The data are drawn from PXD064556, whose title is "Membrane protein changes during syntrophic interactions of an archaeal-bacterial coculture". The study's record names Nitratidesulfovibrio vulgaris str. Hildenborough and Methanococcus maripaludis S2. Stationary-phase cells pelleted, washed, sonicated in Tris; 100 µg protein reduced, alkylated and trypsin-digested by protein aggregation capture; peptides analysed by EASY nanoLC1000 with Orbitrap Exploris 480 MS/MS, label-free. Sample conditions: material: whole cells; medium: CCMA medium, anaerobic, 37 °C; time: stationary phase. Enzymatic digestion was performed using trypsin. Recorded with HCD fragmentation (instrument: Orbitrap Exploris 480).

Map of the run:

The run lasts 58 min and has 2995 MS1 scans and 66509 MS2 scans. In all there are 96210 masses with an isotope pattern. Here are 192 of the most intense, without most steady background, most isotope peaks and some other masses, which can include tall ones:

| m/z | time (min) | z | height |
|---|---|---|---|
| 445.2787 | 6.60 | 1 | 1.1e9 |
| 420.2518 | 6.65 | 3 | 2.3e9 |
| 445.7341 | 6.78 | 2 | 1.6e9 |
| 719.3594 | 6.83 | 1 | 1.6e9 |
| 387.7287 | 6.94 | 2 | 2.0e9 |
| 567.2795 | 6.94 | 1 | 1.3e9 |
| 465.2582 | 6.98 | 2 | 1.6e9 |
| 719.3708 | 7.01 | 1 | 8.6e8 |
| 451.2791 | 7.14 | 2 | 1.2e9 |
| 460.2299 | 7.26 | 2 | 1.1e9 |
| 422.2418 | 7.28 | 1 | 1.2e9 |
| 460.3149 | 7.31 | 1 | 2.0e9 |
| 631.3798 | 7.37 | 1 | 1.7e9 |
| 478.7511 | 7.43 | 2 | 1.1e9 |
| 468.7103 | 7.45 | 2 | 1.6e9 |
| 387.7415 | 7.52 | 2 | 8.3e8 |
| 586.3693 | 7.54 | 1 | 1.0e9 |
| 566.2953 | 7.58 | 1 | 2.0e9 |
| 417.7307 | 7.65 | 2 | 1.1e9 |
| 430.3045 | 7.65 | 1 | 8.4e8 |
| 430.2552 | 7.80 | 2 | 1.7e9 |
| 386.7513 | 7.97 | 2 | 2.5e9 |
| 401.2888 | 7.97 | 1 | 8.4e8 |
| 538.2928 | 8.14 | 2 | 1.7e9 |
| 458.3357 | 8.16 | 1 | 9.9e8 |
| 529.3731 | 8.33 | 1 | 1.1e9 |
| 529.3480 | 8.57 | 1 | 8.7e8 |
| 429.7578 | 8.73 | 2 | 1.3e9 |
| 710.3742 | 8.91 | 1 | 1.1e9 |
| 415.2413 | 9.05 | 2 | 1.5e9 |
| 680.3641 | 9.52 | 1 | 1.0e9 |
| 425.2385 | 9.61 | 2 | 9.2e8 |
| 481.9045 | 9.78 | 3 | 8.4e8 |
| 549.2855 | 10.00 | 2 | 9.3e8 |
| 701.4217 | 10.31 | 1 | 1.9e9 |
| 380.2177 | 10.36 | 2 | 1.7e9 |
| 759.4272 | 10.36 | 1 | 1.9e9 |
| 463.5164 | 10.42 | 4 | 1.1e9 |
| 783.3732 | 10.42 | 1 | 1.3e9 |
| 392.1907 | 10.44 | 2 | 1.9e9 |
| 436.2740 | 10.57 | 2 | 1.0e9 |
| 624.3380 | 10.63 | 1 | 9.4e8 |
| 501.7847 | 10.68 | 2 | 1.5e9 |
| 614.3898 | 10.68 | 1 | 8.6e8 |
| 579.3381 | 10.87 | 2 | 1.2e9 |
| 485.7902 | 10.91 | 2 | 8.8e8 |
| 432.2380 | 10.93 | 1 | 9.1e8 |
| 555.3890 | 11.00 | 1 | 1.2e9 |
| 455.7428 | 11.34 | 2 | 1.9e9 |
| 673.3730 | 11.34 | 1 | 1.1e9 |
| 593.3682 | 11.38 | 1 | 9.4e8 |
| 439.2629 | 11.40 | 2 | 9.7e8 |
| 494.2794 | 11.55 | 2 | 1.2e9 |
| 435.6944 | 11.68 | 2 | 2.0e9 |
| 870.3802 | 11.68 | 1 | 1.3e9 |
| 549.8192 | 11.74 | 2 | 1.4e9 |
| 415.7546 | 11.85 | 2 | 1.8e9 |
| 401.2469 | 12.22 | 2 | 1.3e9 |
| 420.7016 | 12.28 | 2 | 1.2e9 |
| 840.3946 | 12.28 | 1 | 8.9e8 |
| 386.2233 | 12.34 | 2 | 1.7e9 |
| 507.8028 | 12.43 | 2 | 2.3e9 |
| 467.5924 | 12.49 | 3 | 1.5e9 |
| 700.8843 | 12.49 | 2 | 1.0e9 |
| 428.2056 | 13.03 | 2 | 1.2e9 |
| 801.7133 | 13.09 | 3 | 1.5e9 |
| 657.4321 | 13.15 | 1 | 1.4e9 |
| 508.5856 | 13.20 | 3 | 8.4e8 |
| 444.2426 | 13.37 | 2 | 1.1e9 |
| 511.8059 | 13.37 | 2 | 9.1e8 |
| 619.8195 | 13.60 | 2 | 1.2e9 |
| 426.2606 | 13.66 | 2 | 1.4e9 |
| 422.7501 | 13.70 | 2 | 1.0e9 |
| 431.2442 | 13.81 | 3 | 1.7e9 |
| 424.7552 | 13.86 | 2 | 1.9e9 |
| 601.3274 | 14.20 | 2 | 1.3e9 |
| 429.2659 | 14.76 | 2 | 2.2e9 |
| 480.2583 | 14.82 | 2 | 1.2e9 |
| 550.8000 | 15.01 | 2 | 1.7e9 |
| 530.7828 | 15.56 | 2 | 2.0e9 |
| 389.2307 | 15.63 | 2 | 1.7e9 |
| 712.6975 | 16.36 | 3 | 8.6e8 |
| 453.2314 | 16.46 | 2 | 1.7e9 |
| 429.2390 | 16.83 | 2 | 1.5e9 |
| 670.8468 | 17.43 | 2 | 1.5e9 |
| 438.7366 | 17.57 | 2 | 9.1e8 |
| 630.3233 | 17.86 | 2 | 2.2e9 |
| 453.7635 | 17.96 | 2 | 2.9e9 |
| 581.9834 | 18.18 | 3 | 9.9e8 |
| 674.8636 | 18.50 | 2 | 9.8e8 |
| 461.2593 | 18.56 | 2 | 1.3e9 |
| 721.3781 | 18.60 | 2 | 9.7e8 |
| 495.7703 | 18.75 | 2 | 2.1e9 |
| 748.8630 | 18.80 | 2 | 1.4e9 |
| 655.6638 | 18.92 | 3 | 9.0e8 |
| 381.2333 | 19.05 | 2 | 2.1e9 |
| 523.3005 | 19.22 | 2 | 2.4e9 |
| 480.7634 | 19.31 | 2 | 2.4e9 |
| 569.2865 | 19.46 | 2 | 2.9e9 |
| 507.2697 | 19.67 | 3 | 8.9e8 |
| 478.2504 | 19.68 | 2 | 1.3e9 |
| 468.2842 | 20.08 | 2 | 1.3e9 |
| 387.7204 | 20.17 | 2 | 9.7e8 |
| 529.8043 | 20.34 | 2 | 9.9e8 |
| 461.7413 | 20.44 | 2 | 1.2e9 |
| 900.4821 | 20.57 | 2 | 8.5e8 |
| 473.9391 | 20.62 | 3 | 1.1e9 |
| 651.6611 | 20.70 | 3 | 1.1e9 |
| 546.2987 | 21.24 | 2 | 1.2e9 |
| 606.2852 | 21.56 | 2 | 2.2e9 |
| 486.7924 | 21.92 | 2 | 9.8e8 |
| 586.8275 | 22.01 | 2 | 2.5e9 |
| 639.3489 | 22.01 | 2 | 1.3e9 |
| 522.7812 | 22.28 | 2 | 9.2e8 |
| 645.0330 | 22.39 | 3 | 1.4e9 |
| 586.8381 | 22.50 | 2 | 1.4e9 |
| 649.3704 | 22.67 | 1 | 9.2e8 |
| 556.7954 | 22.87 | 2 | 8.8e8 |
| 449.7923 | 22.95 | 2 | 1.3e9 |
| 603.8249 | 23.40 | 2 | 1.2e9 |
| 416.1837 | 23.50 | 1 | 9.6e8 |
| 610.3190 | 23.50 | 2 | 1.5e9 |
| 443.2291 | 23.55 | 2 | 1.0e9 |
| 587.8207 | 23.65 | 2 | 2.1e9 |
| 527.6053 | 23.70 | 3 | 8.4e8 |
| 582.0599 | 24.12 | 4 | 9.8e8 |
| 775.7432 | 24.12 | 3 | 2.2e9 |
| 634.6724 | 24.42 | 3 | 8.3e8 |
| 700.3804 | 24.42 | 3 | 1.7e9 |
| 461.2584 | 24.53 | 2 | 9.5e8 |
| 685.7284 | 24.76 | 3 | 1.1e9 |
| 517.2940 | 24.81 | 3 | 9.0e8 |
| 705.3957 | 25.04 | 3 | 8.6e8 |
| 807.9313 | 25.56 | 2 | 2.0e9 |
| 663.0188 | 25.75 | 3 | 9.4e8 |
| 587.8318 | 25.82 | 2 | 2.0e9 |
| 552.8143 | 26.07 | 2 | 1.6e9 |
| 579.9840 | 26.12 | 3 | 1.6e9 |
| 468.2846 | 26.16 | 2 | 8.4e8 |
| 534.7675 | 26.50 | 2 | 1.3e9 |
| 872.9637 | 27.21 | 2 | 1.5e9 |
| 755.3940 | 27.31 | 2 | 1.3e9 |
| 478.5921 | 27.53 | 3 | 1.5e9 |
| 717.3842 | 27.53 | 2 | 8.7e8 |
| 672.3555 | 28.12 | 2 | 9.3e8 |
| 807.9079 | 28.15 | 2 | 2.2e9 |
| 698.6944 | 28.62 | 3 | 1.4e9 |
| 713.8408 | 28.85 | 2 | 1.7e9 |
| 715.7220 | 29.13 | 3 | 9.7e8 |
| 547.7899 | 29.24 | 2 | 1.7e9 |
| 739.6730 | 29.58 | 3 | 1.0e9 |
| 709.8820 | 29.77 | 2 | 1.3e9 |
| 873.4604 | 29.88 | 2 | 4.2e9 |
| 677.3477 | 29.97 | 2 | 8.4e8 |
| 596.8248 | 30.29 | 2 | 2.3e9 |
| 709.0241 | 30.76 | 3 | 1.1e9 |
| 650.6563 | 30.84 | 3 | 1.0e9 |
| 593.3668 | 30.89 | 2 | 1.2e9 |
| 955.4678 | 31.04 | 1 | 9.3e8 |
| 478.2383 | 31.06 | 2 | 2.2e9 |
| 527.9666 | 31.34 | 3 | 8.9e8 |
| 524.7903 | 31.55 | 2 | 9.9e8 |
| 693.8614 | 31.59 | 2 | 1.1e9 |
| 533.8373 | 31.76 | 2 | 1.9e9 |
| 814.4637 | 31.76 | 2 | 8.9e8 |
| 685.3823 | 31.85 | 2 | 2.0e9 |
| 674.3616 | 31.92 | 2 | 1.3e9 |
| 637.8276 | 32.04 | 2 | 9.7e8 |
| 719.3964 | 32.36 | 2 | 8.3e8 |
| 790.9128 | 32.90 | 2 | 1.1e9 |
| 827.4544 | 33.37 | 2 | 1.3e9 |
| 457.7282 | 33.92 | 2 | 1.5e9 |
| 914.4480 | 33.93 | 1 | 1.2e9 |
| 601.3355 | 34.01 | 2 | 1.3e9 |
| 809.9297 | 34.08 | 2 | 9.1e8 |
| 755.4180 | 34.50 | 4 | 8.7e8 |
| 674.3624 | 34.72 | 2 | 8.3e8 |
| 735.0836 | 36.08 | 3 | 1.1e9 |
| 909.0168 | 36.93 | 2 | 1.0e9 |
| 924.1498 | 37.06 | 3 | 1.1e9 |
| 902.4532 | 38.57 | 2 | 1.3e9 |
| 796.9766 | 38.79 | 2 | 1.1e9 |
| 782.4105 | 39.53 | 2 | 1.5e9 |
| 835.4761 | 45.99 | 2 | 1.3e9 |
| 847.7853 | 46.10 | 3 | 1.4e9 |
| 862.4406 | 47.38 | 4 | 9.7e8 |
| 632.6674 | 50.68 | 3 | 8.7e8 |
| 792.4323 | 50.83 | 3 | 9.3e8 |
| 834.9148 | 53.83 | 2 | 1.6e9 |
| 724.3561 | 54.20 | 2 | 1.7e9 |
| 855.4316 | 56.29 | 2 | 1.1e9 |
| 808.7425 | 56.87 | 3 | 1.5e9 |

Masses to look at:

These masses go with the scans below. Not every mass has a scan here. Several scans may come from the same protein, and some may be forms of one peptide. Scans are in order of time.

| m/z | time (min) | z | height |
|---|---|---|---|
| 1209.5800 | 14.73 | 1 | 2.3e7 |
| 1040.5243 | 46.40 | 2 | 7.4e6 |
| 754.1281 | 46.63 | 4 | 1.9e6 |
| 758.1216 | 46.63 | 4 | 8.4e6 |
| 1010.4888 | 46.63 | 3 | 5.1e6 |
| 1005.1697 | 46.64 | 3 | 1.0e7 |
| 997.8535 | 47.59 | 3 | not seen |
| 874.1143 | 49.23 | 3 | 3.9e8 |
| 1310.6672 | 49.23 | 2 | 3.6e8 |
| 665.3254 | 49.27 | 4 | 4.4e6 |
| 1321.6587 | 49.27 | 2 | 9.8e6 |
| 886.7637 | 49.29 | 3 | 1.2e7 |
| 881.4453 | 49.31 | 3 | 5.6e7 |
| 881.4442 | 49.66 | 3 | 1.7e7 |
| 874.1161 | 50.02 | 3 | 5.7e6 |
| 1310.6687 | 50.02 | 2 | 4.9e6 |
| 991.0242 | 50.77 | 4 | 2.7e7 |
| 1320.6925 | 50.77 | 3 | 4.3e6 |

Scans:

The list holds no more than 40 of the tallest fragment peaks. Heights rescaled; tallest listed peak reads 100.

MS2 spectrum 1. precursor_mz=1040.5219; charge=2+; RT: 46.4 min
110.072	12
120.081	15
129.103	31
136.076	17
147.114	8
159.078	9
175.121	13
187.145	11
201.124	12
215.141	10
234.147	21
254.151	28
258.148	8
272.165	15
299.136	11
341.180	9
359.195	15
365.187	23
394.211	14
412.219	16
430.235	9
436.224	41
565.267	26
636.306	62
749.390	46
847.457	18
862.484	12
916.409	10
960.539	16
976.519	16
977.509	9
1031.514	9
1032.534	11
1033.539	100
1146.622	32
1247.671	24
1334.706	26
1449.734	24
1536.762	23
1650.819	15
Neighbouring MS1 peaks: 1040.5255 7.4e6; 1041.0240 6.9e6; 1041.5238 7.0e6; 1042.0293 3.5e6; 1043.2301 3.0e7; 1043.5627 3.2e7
Peptide: GTISANSDSTIGNIIAEAMSK
Assignment confidence: 99%
Protein: Chaperonin GroEL (groEL, Q72AL6, Nitratidesulfovibrio vulgaris)
Fragment ions:
110.072	12	n/a
120.081	15	n/a
129.103	31	y1-H2O
136.076	17	n/a
147.114	8	y1
159.078	9	b2
175.121	13	n/a
187.145	11	internal TI-CO
201.124	12	internal IS
215.141	10	internal TI
234.147	21	y2
254.151	28	b3-H2O
258.148	8	n/a
272.165	15	b3
299.136	11	n/a
341.180	9	b4-H2O
359.195	15	b4
365.187	23	y3
394.211	14	n/a
412.219	16	b5-H2O
430.235	9	b5
436.224	41	y4
565.267	26	y5
636.306	62	y6
749.390	46	y7
847.457	18	n/a
862.484	12	y8
916.409	10	b10-H2O
960.539	16	n/a
976.519	16	y9
977.509	9	n/a
1031.514	9	p-H2O(2+)
1032.534	11	n/a
1033.539	100	y10
1146.622	32	y11
1247.671	24	y12
1334.706	26	y13
1449.734	24	y14
1536.762	23	y15
1650.819	15	y16

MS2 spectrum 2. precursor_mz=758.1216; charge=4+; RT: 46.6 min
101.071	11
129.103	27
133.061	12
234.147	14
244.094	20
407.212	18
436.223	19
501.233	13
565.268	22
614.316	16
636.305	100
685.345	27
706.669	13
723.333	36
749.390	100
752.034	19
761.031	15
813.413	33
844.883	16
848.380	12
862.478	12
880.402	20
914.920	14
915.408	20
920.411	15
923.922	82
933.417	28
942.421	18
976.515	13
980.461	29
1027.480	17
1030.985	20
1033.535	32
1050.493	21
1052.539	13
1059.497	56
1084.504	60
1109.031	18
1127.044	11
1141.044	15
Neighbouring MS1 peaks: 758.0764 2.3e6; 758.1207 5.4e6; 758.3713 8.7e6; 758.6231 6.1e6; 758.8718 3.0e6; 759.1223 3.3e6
Compared with scan 1, this peptide measures about 949.43 Da heavier. Recurring here: scan 1's y2, y4, y5, y6, y7, y8, y9 and y10.
Peptide: DQKEIAQVGTISANSDSTIGNIIAEAMSK with a potassium ion in place of a proton (+37.956 Da) (unlocalised)
Assignment confidence: 90%
Protein: Chaperonin GroEL (groEL, Q72AL6, Nitratidesulfovibrio vulgaris)
Fragment ions:
101.071	11	immonium Q
129.103	27	y1-H2O
133.061	12	n/a
234.147	14	y2
244.094	20	b2
407.212	18	b7(2+)
436.223	19	y4
501.233	13	b4
565.268	22	y5
614.316	16	b5
636.305	100	y6
685.345	27	b6
706.669	13	n/a
723.333	36	n/a
749.390	100	y7
752.034	19	n/a
761.031	15	n/a
813.413	33	b7
844.883	16	y16(2+)
848.380	12	b16(2+)
862.478	12	y8
880.402	20	y17(2+)
914.920	14	y18-H2O(2+)
915.408	20	y18-NH3(2+)
920.411	15	n/a
923.922	82	y18(2+)
933.417	28	b18-H2O(2+)
942.421	18	b18(2+)
976.515	13	y9
980.461	29	y19(2+)
1027.480	17	b20(2+)
1030.985	20	y20(2+)
1033.535	32	y10
1050.493	21	y21-H2O(2+)
1052.539	13	b10-H2O
1059.497	56	y21(2+)
1084.504	60	b21(2+)
1109.031	18	y22(2+)
1127.044	11	n/a
1141.044	15	b22(2+)

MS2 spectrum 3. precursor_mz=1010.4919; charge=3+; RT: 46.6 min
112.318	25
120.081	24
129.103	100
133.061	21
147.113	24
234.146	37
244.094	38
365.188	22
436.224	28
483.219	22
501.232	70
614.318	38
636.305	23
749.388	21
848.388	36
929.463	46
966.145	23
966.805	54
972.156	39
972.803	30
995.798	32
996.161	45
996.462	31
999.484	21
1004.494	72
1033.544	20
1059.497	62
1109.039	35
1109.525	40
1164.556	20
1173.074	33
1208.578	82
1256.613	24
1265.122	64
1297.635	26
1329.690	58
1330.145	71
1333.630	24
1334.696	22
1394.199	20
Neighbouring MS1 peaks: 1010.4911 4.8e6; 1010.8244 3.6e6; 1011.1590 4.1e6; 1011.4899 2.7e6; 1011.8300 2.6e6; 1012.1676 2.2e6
The same neutral mass as scan 2, at another charge and at about the same time. Recurring here: that scan's b16(2+), y2, y4, y6, y7, y10, y21(2+) and y22(2+).
Peptide: DQKEIAQVGTISANSDSTIGNIIAEAMSK, carrying a potassium ion in place of a proton (+37.956 Da) at an undetermined site
Assignment confidence: 90%
Protein: Chaperonin GroEL (groEL, Q72AL6, Nitratidesulfovibrio vulgaris)
Fragment ions:
112.318	25	n/a
120.081	24	n/a
129.103	100	y1-H2O
133.061	21	n/a
147.113	24	y1
234.146	37	y2
244.094	38	b2
365.188	22	y3
436.224	28	y4
483.219	22	b4-H2O
501.232	70	b4
614.318	38	b5
636.305	23	y6
749.388	21	y7
848.388	36	b16(2+)
929.463	46	y27(3+)
966.145	23	n/a
966.805	54	n/a
972.156	39	y28(3+)
972.803	30	n/a
995.798	32	n/a
996.161	45	n/a
996.462	31	n/a
999.484	21	n/a
1004.494	72	p-H2O(3+)
1033.544	20	y10
1059.497	62	y21(2+)
1109.039	35	y22(2+)
1109.525	40	n/a
1164.556	20	y23-NH3(2+)
1173.074	33	y23(2+)
1208.578	82	y24(2+)
1256.613	24	y25-NH3(2+)
1265.122	64	y25(2+)
1297.635	26	b25(2+)
1329.690	58	n/a
1330.145	71	n/a
1333.630	24	n/a
1334.696	22	y13
1394.199	20	n/a

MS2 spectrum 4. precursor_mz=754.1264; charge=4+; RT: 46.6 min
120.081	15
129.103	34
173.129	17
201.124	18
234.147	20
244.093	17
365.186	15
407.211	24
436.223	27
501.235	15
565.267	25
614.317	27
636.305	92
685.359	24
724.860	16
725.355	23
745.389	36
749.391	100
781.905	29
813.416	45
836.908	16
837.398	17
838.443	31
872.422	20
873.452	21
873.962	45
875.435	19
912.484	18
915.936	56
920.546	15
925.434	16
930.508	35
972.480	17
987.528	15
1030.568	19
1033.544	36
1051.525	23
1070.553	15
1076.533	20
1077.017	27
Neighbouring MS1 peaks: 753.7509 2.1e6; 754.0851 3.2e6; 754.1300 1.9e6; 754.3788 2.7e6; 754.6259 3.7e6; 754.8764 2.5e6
Relative to scan 3, the neutral mass is about 15.98 Da lighter. Shared peaks include scan 3's b4, b5, y2, y3, y4, y6, y7 and y10. Shifted by that mass, divided by the ion's charge: scan 3's y21(2+) to 1051.525.
Peptide: DQKEIAQVGTISANSDSTIGNIIAEAMSK, carrying a sodium ion in place of a proton (+21.982 Da) at an undetermined site
Assignment confidence: 90%
Protein: Chaperonin GroEL (groEL, Q72AL6, Nitratidesulfovibrio vulgaris)
Fragment ions:
120.081	15	n/a
129.103	34	y1-H2O
173.129	17	internal IS-CO
201.124	18	internal IS
234.147	20	y2
244.093	17	b2
365.186	15	y3
407.211	24	b7(2+)
436.223	27	y4
501.235	15	b4
565.267	25	y5
614.317	27	b5
636.305	92	y6
685.359	24	b6
724.860	16	n/a
725.355	23	n/a
745.389	36	n/a
749.391	100	y7
781.905	29	n/a
813.416	45	b7
836.908	16	y16(2+)
837.398	17	n/a
838.443	31	n/a
872.422	20	y17(2+)
873.452	21	n/a
873.962	45	n/a
875.435	19	n/a
912.484	18	b8
915.936	56	y18(2+)
920.546	15	n/a
925.434	16	b18-H2O(2+)
930.508	35	n/a
972.480	17	y19(2+)
987.528	15	n/a
1030.568	19	n/a
1033.544	36	y10
1051.525	23	y21(2+)
1070.553	15	b10
1076.533	20	b21(2+)
1077.017	27	n/a

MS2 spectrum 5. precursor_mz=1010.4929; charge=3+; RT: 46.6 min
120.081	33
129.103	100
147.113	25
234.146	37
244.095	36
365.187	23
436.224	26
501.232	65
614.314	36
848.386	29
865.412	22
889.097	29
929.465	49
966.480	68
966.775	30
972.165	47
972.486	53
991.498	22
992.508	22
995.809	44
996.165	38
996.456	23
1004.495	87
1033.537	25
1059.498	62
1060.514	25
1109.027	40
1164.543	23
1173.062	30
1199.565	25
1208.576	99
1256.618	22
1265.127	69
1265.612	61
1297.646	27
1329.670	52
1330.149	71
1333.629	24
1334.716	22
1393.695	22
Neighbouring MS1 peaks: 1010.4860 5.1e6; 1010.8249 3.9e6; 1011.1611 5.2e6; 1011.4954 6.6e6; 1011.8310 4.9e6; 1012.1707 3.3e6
Peptide: DQKEIAQVGTISANSDSTIGNIIAEAMSK with a potassium ion in place of a proton (+37.956 Da) (unlocalised)
Assignment confidence: 40%
Alternatives: other (60%)
Protein: Chaperonin GroEL (groEL, Q72AL6, Nitratidesulfovibrio vulgaris), if the peptide is right
Fragment ions:
120.081	33	n/a
129.103	100	y1-H2O
147.113	25	y1
234.146	37	y2
244.095	36	b2
365.187	23	y3
436.224	26	y4
501.232	65	b4
614.314	36	b5
848.386	29	b16(2+)
865.412	22	n/a
889.097	29	n/a
929.465	49	y27(3+)
966.480	68	n/a
966.775	30	n/a
972.165	47	n/a
972.486	53	n/a
991.498	22	n/a
992.508	22	n/a
995.809	44	n/a
996.165	38	n/a
996.456	23	n/a
1004.495	87	p-H2O(3+)
1033.537	25	y10
1059.498	62	y21(2+)
1060.514	25	n/a
1109.027	40	y22(2+)
1164.543	23	y23-NH3(2+)
1173.062	30	y23(2+)
1199.565	25	y24-H2O(2+)
1208.576	99	y24(2+)
1256.618	22	y25-NH3(2+)
1265.127	69	y25(2+)
1265.612	61	n/a
1297.646	27	n/a
1329.670	52	n/a
1330.149	71	n/a
1333.629	24	n/a
1334.716	22	y13
1393.695	22	y27(2+)

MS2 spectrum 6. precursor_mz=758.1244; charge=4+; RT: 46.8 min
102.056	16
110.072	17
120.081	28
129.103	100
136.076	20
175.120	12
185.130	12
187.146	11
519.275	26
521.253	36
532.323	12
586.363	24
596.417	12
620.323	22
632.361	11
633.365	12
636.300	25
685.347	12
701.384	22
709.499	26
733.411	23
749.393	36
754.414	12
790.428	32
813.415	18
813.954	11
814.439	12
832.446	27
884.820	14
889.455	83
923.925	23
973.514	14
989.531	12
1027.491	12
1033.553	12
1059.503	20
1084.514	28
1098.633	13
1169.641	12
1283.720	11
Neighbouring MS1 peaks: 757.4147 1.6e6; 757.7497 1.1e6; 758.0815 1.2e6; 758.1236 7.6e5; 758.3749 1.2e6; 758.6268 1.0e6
Peptide: DQKEIAQVGTISANSDSTIGNIIAEAMSK and a potassium ion in place of a proton (+37.956 Da), position not fixed by the fragments
Assignment confidence: 40%
Alternatives: other (60%)
Protein: Chaperonin GroEL (groEL, Q72AL6, Nitratidesulfovibrio vulgaris), if the peptide is right
Fragment ions:
102.056	16	immonium E
110.072	17	n/a
120.081	28	n/a
129.103	100	y1-H2O
136.076	20	n/a
175.120	12	n/a
185.130	12	n/a
187.146	11	n/a
519.275	26	n/a
521.253	36	n/a
532.323	12	n/a
586.363	24	n/a
596.417	12	n/a
620.323	22	n/a
632.361	11	n/a
633.365	12	n/a
636.300	25	y6
685.347	12	b6
701.384	22	n/a
709.499	26	n/a
733.411	23	n/a
749.393	36	y7
754.414	12	n/a
790.428	32	n/a
813.415	18	b7
813.954	11	n/a
814.439	12	n/a
832.446	27	n/a
884.820	14	n/a
889.455	83	n/a
923.925	23	y18(2+)
973.514	14	n/a
989.531	12	n/a
1027.491	12	b20(2+)
1033.553	12	y10
1059.503	20	y21(2+)
1084.514	28	b21(2+)
1098.633	13	n/a
1169.641	12	n/a
1283.720	11	n/a

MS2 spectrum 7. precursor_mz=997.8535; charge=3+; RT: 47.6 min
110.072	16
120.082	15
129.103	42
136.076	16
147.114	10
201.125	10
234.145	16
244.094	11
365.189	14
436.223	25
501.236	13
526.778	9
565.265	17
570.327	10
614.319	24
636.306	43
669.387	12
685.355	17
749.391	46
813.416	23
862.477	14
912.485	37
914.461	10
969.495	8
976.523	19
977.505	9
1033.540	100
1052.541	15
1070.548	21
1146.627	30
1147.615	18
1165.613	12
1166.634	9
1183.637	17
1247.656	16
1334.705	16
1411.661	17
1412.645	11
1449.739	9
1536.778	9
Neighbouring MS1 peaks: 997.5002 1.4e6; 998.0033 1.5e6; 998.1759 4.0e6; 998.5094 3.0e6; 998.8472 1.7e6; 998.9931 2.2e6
Against scan 4, this peptide measures about 21.94 Da lighter. Shared peaks include scan 4's b10, y2, y3, y4, y5, y6, y7 and y10.
Peptide: DQKEIAQVGTISANSDSTIGNIIAEAMSK
Assignment confidence: 90%
Protein: Chaperonin GroEL (groEL, Q72AL6, Nitratidesulfovibrio vulgaris)
Fragment ions:
110.072	16	n/a
120.082	15	n/a
129.103	42	y1-H2O
136.076	16	n/a
147.114	10	y1
201.125	10	internal IS
234.145	16	y2
244.094	11	b2
365.189	14	y3
436.223	25	y4
501.236	13	b4
526.778	9	b10-H2O(2+)
565.265	17	y5
570.327	10	n/a
614.319	24	b5
636.306	43	y6
669.387	12	n/a
685.355	17	b6
749.391	46	y7
813.416	23	b7
862.477	14	y8
912.485	37	b8
914.461	10	n/a
969.495	8	b9
976.523	19	y9
977.505	9	n/a
1033.540	100	y10
1052.541	15	b10-H2O
1070.548	21	b10
1146.627	30	y11
1147.615	18	n/a
1165.613	12	n/a
1166.634	9	n/a
1183.637	17	b11
1247.656	16	n/a
1334.705	16	y13
1411.661	17	n/a
1412.645	11	n/a
1449.739	9	y14
1536.778	9	y15

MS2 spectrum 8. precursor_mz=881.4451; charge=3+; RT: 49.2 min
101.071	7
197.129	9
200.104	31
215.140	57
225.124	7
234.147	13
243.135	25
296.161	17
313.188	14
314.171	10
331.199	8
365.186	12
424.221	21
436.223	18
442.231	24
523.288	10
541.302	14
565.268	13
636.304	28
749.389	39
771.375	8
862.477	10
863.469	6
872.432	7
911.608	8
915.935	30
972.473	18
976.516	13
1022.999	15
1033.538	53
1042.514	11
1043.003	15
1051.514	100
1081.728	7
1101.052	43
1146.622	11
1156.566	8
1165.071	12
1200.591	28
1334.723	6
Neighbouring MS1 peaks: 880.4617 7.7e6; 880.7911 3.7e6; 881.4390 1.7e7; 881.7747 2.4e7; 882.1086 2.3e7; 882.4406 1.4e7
Compared with scan 4, this peptide measures about 371.16 Da lighter. Shared peaks include scan 4's y4, y5, y6, y7, y10, y18(2+), y19(2+) and y21(2+).
Peptide: EIAQVGTISANSDSTIGNIIAEAMSK + a sodium ion in place of a proton (+21.982 Da) (site open)
Assignment confidence: 90%
Protein: Chaperonin GroEL (groEL, Q72AL6, Nitratidesulfovibrio vulgaris)
Fragment ions:
101.071	7	immonium Q
197.129	9	n/a
200.104	31	internal AQ
215.140	57	a2
225.124	7	b2-H2O
234.147	13	y2
243.135	25	b2
296.161	17	b3-H2O
313.188	14	internal IAQ
314.171	10	b3
331.199	8	n/a
365.186	12	y3
424.221	21	b4-H2O
436.223	18	y4
442.231	24	b4
523.288	10	b5-H2O
541.302	14	b5
565.268	13	y5
636.304	28	y6
749.389	39	y7
771.375	8	n/a
862.477	10	y8
863.469	6	n/a
872.432	7	n/a
911.608	8	n/a
915.935	30	y18(2+)
972.473	18	y19(2+)
976.516	13	y9
1022.999	15	y20(2+)
1033.538	53	y10
1042.514	11	y21-H2O(2+)
1043.003	15	y21-NH3(2+)
1051.514	100	y21(2+)
1081.728	7	n/a
1101.052	43	y22(2+)
1146.622	11	y11
1156.566	8	y23-NH3(2+)
1165.071	12	y23(2+)
1200.591	28	y24(2+)
1334.723	6	n/a

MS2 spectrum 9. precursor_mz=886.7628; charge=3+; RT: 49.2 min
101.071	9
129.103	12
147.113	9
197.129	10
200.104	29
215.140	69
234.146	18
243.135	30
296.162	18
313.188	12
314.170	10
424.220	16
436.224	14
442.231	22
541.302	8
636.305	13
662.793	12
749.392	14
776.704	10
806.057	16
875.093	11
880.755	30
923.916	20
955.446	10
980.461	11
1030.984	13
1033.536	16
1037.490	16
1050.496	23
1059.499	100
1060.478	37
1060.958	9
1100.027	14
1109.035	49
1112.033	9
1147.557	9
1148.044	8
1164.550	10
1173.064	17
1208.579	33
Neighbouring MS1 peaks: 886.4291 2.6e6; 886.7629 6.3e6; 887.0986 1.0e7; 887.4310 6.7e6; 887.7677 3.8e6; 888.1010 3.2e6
Compared with scan 8, this peptide measures about 15.95 Da heavier. Recurring here: that scan's b3, b4, b5, y2, y4, y6, y7 and y10. Shifted by that mass, divided by the ion's charge: scan 8's y18(2+) to 923.916, y19(2+) to 980.461, y20(2+) to 1030.984, y21(2+) to 1059.499, y22(2+) to 1109.035.
Peptide: EIAQVGTISANSDSTIGNIIAEAMSK with a calcium ion in place of two protons (+37.947 Da) (unlocalised)
Assignment confidence: 90%
Protein: Chaperonin GroEL (groEL, Q72AL6, Nitratidesulfovibrio vulgaris)
Fragment ions:
101.071	9	immonium Q
129.103	12	y1-H2O
147.113	9	y1
197.129	10	n/a
200.104	29	internal AQ
215.140	69	a2
234.146	18	y2
243.135	30	b2
296.162	18	b3-H2O
313.188	12	internal IAQ
314.170	10	b3
424.220	16	b4-H2O
436.224	14	y4
442.231	22	b4
541.302	8	b5
636.305	13	y6
662.793	12	n/a
749.392	14	y7
776.704	10	n/a
806.057	16	y24(3+)
875.093	11	n/a
880.755	30	p-H2O(3+)
923.916	20	y18(2+)
955.446	10	n/a
980.461	11	y19(2+)
1030.984	13	y20(2+)
1033.536	16	y10
1037.490	16	n/a
1050.496	23	y21-H2O(2+)
1059.499	100	y21(2+)
1060.478	37	n/a
1060.958	9	n/a
1100.027	14	y22-H2O(2+)
1109.035	49	y22(2+)
1112.033	9	n/a
1147.557	9	n/a
1148.044	8	n/a
1164.550	10	y23-NH3(2+)
1173.064	17	y23(2+)
1208.579	33	y24(2+)

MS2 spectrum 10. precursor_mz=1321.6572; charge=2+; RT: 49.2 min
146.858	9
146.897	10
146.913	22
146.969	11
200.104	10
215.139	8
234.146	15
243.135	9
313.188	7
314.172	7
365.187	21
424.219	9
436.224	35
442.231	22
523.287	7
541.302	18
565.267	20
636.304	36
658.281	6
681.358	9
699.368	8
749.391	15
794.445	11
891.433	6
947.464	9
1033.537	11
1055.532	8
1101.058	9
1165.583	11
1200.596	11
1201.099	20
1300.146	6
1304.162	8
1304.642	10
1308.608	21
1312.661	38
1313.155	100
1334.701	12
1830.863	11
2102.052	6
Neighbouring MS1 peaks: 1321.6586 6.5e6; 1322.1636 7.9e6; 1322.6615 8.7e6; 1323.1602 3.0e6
Same neutral mass as scan 8, in a different charge state and at about the same time. Recurring here: that scan's y2, y3, y4, y5, y6, y7, y10 and y24(2+).
Peptide: EIAQVGTISANSDSTIGNIIAEAMSK, carrying a sodium ion in place of a proton (+21.982 Da) at an undetermined site
Assignment confidence: 90%
Protein: Chaperonin GroEL (groEL, Q72AL6, Nitratidesulfovibrio vulgaris)
Fragment ions:
146.858	9	n/a
146.897	10	n/a
146.913	22	n/a
146.969	11	n/a
200.104	10	internal AQ
215.139	8	a2
234.146	15	y2
243.135	9	b2
313.188	7	internal IAQ
314.172	7	b3
365.187	21	y3
424.219	9	b4-H2O
436.224	35	y4
442.231	22	b4
523.287	7	b5-H2O
541.302	18	b5
565.267	20	y5
636.304	36	y6
658.281	6	n/a
681.358	9	b7-H2O
699.368	8	b7
749.391	15	y7
794.445	11	b8-H2O
891.433	6	n/a
947.464	9	n/a
1033.537	11	y10
1055.532	8	n/a
1101.058	9	n/a
1165.583	11	n/a
1200.596	11	y24(2+)
1201.099	20	y24(2+) M+1
1300.146	6	n/a
1304.162	8	n/a
1304.642	10	n/a
1308.608	21	b13
1312.661	38	p-H2O(2+)
1313.155	100	p-NH3(2+)
1334.701	12	y13
1830.863	11	y18
2102.052	6	n/a

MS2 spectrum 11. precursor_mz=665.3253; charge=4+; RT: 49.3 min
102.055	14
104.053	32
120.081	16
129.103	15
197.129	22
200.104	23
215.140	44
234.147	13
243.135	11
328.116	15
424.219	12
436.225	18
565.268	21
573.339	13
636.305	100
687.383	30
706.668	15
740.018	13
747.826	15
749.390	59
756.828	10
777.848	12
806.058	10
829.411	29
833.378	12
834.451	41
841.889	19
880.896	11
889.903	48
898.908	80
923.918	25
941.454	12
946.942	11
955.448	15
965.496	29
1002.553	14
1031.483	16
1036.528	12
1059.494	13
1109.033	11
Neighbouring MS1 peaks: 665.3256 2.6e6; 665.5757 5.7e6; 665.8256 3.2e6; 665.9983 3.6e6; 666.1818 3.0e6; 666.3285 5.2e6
Peptide: EIAQVGTISANSDSTIGNIIAEAMSK and a calcium ion in place of two protons (+37.947 Da), position not fixed by the fragments
Assignment confidence: 40%
Alternatives: other (60%)
Protein: Chaperonin GroEL (groEL, Q72AL6, Nitratidesulfovibrio vulgaris), if the peptide is right
Fragment ions:
102.055	14	a1
104.053	32	immonium M
120.081	16	n/a
129.103	15	y1-H2O
197.129	22	n/a
200.104	23	internal AQ
215.140	44	a2
234.147	13	y2
243.135	11	b2
328.116	15	n/a
424.219	12	b4-H2O
436.225	18	y4
565.268	21	y5
573.339	13	n/a
636.305	100	y6
687.383	30	n/a
706.668	15	n/a
740.018	13	n/a
747.826	15	n/a
749.390	59	y7
756.828	10	n/a
777.848	12	n/a
806.058	10	n/a
829.411	29	n/a
833.378	12	n/a
834.451	41	n/a
841.889	19	n/a
880.896	11	n/a
889.903	48	n/a
898.908	80	n/a
923.918	25	y18(2+)
941.454	12	n/a
946.942	11	n/a
955.448	15	n/a
965.496	29	n/a
1002.553	14	n/a
1031.483	16	n/a
1036.528	12	n/a
1059.494	13	y21(2+)
1109.033	11	y22(2+)

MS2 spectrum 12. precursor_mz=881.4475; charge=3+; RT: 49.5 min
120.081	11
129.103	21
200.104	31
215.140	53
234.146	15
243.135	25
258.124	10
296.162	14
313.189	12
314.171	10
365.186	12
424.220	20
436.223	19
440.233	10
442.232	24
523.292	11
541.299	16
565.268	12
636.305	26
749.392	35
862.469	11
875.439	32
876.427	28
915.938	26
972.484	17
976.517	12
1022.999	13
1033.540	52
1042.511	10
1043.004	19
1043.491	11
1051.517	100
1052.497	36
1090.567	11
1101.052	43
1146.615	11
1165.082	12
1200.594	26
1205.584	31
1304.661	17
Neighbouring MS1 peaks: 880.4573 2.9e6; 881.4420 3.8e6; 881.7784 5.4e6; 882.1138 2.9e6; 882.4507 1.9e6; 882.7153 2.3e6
Same precursor as scan 8 and at about the same time. Shared peaks include scan 8's y11, y18(2+), y19(2+), y20(2+), y21(2+), y22(2+), y23(2+) and y24(2+).
Peptide: EIAQVGTISANSDSTIGNIIAEAMSK + a sodium ion in place of a proton (+21.982 Da) (site open)
Assignment confidence: 90%
Protein: Chaperonin GroEL (groEL, Q72AL6, Nitratidesulfovibrio vulgaris)
Fragment ions:
120.081	11	n/a
129.103	21	y1-H2O
200.104	31	internal AQ
215.140	53	a2
234.146	15	y2
243.135	25	b2
258.124	10	n/a
296.162	14	b3-H2O
313.189	12	internal IAQ
314.171	10	b3
365.186	12	y3
424.220	20	b4-H2O
436.223	19	y4
440.233	10	n/a
442.232	24	b4
523.292	11	b5-H2O
541.299	16	b5
565.268	12	y5
636.305	26	y6
749.392	35	y7
862.469	11	y8
875.439	32	p-H2O(3+)
876.427	28	n/a
915.938	26	y18(2+)
972.484	17	y19(2+)
976.517	12	y9
1022.999	13	y20(2+)
1033.540	52	y10
1042.511	10	y21-H2O(2+)
1043.004	19	y21-NH3(2+)
1043.491	11	n/a
1051.517	100	y21(2+)
1052.497	36	n/a
1090.567	11	n/a
1101.052	43	y22(2+)
1146.615	11	y11
1165.082	12	y23(2+)
1200.594	26	y24(2+)
1205.584	31	n/a
1304.661	17	n/a

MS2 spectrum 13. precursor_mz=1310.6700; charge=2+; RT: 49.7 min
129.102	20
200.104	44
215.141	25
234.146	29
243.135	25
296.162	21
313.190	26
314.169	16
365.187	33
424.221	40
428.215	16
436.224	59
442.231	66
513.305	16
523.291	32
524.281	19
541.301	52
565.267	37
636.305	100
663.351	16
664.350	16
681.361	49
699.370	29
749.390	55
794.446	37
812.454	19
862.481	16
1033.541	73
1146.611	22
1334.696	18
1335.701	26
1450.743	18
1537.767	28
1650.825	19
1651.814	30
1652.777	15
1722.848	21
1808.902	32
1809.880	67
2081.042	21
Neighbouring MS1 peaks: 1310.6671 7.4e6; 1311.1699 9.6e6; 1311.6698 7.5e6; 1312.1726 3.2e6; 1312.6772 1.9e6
Compared with scan 10, this peptide measures about 21.97 Da lighter. The peaks in common include that scan's y2, y3, y4, y5, y6, y7, y10 and y13.
Peptide: EIAQVGTISANSDSTIGNIIAEAMSK
Assignment confidence: 99%
Protein: Chaperonin GroEL (groEL, Q72AL6, Nitratidesulfovibrio vulgaris)
Fragment ions:
129.102	20	y1-H2O
200.104	44	internal AQ
215.141	25	a2
234.146	29	y2
243.135	25	b2
296.162	21	b3-H2O
313.190	26	internal IAQ
314.169	16	b3
365.187	33	y3
424.221	40	b4-H2O
428.215	16	n/a
436.224	59	y4
442.231	66	b4
513.305	16	a5
523.291	32	b5-H2O
524.281	19	n/a
541.301	52	b5
565.267	37	y5
636.305	100	y6
663.351	16	n/a
664.350	16	n/a
681.361	49	b7-H2O
699.370	29	b7
749.390	55	y7
794.446	37	b8-H2O
812.454	19	b8
862.481	16	y8
1033.541	73	y10
1146.611	22	n/a
1334.696	18	y13
1335.701	26	y13 M+1
1450.743	18	n/a
1537.767	28	n/a
1650.825	19	n/a
1651.814	30	n/a
1652.777	15	n/a
1722.848	21	n/a
1808.902	32	n/a
1809.880	67	n/a
2081.042	21	n/a

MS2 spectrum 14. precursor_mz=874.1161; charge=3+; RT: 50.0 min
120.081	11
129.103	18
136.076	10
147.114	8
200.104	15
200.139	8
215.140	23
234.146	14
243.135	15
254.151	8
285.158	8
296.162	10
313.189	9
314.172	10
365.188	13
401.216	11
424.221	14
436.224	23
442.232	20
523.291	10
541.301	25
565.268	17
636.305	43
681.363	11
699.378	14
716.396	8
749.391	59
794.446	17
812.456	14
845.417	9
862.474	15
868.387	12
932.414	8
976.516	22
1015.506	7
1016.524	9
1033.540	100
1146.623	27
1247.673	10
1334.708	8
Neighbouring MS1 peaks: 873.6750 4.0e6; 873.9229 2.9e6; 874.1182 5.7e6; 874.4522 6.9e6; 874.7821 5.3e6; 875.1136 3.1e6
The same neutral mass as scan 13, in a different charge state and at about the same time. Recurring here: scan 13's y3, y4, y5, y6, y7, y8, y10 and y13.
Peptide: EIAQVGTISANSDSTIGNIIAEAMSK
Assignment confidence: 99%
Protein: Chaperonin GroEL (groEL, Q72AL6, Nitratidesulfovibrio vulgaris)
Fragment ions:
120.081	11	n/a
129.103	18	y1-H2O
136.076	10	n/a
147.114	8	y1
200.104	15	internal AQ
200.139	8	n/a
215.140	23	a2
234.146	14	y2
243.135	15	b2
254.151	8	n/a
285.158	8	internal QVG
296.162	10	b3-H2O
313.189	9	internal IAQ
314.172	10	b3
365.188	13	y3
401.216	11	n/a
424.221	14	b4-H2O
436.224	23	y4
442.232	20	b4
523.291	10	b5-H2O
541.301	25	b5
565.268	17	y5
636.305	43	y6
681.363	11	b7-H2O
699.378	14	b7
716.396	8	n/a
749.391	59	y7
794.446	17	b8-H2O
812.456	14	b8
845.417	9	n/a
862.474	15	y8
868.387	12	n/a
932.414	8	n/a
976.516	22	y9
1015.506	7	n/a
1016.524	9	n/a
1033.540	100	y10
1146.623	27	y11
1247.673	10	y12
1334.708	8	y13

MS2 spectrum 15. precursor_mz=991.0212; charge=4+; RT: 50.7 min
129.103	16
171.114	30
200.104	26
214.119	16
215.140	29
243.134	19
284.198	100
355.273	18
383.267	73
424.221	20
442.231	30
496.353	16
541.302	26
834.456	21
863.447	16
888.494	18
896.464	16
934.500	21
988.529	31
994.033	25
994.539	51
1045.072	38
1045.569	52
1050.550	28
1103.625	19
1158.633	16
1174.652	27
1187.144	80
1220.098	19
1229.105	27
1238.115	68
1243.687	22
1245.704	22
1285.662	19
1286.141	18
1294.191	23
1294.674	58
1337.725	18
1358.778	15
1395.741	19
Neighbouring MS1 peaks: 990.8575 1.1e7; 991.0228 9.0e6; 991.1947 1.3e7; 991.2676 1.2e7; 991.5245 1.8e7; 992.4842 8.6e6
Peptide: EIAQVGTISANSDSTIGNIIAEAMSKVGKEGVITVEEAK as its M+1 isotope
Assignment confidence: 50%
Alternatives: EIAQVGTISAN(+0.98)SDSTIGNIIAEAMSKVGKEGVITVEEAK (40%)
Protein: Chaperonin GroEL (groEL, Q72AL6, Nitratidesulfovibrio vulgaris)
Fragment ions for the leading candidate:
129.103	16	y1-H2O
171.114	30	n/a
200.104	26	n/a
214.119	16	n/a
215.140	29	a2
243.134	19	b2
284.198	100	n/a
355.273	18	n/a
383.267	73	n/a
424.221	20	b4-H2O
442.231	30	b4
496.353	16	n/a
541.302	26	b5
834.456	21	n/a
863.447	16	n/a
888.494	18	n/a
896.464	16	n/a
934.500	21	n/a
988.529	31	y19(2+)
994.033	25	n/a
994.539	51	n/a
1045.072	38	y20(2+)
1045.569	52	y20(2+) M+1
1050.550	28	n/a
1103.625	19	n/a
1158.633	16	y22(2+)
1174.652	27	n/a
1187.144	80	y23(2+)
1220.098	19	n/a
1229.105	27	n/a
1238.115	68	n/a
1243.687	22	y24(2+)
1245.704	22	n/a
1285.662	19	n/a
1286.141	18	n/a
1294.191	23	n/a
1294.674	58	n/a
1337.725	18	y26(2+)
1358.778	15	y13
1395.741	19	n/a

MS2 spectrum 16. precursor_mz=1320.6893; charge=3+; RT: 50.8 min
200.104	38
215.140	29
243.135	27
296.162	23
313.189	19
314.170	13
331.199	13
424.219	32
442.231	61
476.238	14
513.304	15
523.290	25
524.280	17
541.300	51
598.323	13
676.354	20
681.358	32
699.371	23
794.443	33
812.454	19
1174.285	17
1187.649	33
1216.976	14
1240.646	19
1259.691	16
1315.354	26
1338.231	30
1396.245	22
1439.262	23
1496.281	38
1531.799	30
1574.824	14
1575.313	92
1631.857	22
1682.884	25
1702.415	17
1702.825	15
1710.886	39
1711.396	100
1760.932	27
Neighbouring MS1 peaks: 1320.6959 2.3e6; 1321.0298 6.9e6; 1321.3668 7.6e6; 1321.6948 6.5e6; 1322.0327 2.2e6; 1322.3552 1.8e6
Against scan 14, this peptide measures about 1339.72 Da heavier. Shared peaks include scan 14's b2, b3, b4, b5, b7 and b8.
Peptide: EIAQVGTISANSDSTIGNIIAEAMSKVGKEGVITVEEAK
Assignment confidence: 90%
Protein: Chaperonin GroEL (groEL, Q72AL6, Nitratidesulfovibrio vulgaris)
Fragment ions:
200.104	38	internal AQ
215.140	29	a2
243.135	27	b2
296.162	23	b3-H2O
313.189	19	internal IAQ
314.170	13	b3
331.199	13	n/a
424.219	32	b4-H2O
442.231	61	b4
476.238	14	y4
513.304	15	a5
523.290	25	b5-H2O
524.280	17	n/a
541.300	51	b5
598.323	13	b6
676.354	20	y6
681.358	32	b7-H2O
699.371	23	b7
794.443	33	b8-H2O
812.454	19	b8
1174.285	17	n/a
1187.649	33	n/a
1216.976	14	n/a
1240.646	19	n/a
1259.691	16	y12
1315.354	26	n/a
1338.231	30	n/a
1396.245	22	n/a
1439.262	23	n/a
1496.281	38	n/a
1531.799	30	n/a
1574.824	14	y31(2+)
1575.313	92	n/a
1631.857	22	n/a
1682.884	25	n/a
1702.415	17	n/a
1702.825	15	n/a
1710.886	39	n/a
1711.396	100	n/a
1760.932	27	n/a

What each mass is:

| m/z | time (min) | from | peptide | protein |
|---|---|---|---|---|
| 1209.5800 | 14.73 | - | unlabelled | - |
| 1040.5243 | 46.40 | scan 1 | GTISANSDSTIGNIIAEAMSK | groEL |
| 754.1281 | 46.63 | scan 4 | DQKEIAQVGTISANSDSTIGNIIAEAMSK plus a sodium ion in place of a proton (+21.982 Da), site not determined | groEL |
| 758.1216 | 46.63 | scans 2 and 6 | DQKEIAQVGTISANSDSTIGNIIAEAMSK, carrying a potassium ion in place of a proton (+37.956 Da) at an undetermined site | groEL |
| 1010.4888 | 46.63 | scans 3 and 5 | DQKEIAQVGTISANSDSTIGNIIAEAMSK + a potassium ion in place of a proton (+37.956 Da) (site open) | groEL |
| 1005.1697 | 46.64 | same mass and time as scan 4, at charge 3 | DQKEIAQVGTISANSDSTIGNIIAEAMSK plus a sodium ion in place of a proton (+21.982 Da), site not determined | groEL |
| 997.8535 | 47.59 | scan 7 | DQKEIAQVGTISANSDSTIGNIIAEAMSK | groEL |
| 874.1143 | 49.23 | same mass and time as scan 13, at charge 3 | EIAQVGTISANSDSTIGNIIAEAMSK | groEL |
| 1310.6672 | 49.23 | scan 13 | EIAQVGTISANSDSTIGNIIAEAMSK | groEL |
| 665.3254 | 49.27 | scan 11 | EIAQVGTISANSDSTIGNIIAEAMSK plus a calcium ion in place of two protons (+37.947 Da), site not determined (only a guess) | groEL, if the peptide is right |
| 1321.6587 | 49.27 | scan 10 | EIAQVGTISANSDSTIGNIIAEAMSK, carrying a sodium ion in place of a proton (+21.982 Da) at an undetermined site | groEL |
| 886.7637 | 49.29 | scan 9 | EIAQVGTISANSDSTIGNIIAEAMSK with a calcium ion in place of two protons (+37.947 Da); the site is not settled | groEL |
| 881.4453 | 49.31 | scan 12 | EIAQVGTISANSDSTIGNIIAEAMSK with a sodium ion in place of a proton (+21.982 Da); the site is not settled | groEL |
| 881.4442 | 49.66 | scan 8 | EIAQVGTISANSDSTIGNIIAEAMSK with a sodium ion in place of a proton (+21.982 Da) (unlocalised) | groEL |
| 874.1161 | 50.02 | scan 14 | EIAQVGTISANSDSTIGNIIAEAMSK | groEL |
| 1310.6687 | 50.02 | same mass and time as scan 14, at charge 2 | EIAQVGTISANSDSTIGNIIAEAMSK | groEL |
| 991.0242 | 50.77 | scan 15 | EIAQVGTISANSDSTIGNIIAEAMSKVGKEGVITVEEAK as its M+1 isotope (uncertain) | groEL |
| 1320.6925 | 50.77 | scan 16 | EIAQVGTISANSDSTIGNIIAEAMSKVGKEGVITVEEAK | groEL |

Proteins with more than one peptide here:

- Scans 1, 2, 3, 4, 7, 8, 9, 10, 12, 13, 14, 15 and 16: 4 peptides of Chaperonin GroEL (groEL, Q72AL6, Nitratidesulfovibrio vulgaris). These scans cover residues 140-181 of its 547 residues. Scans 5, 6 and 11 may belong here too.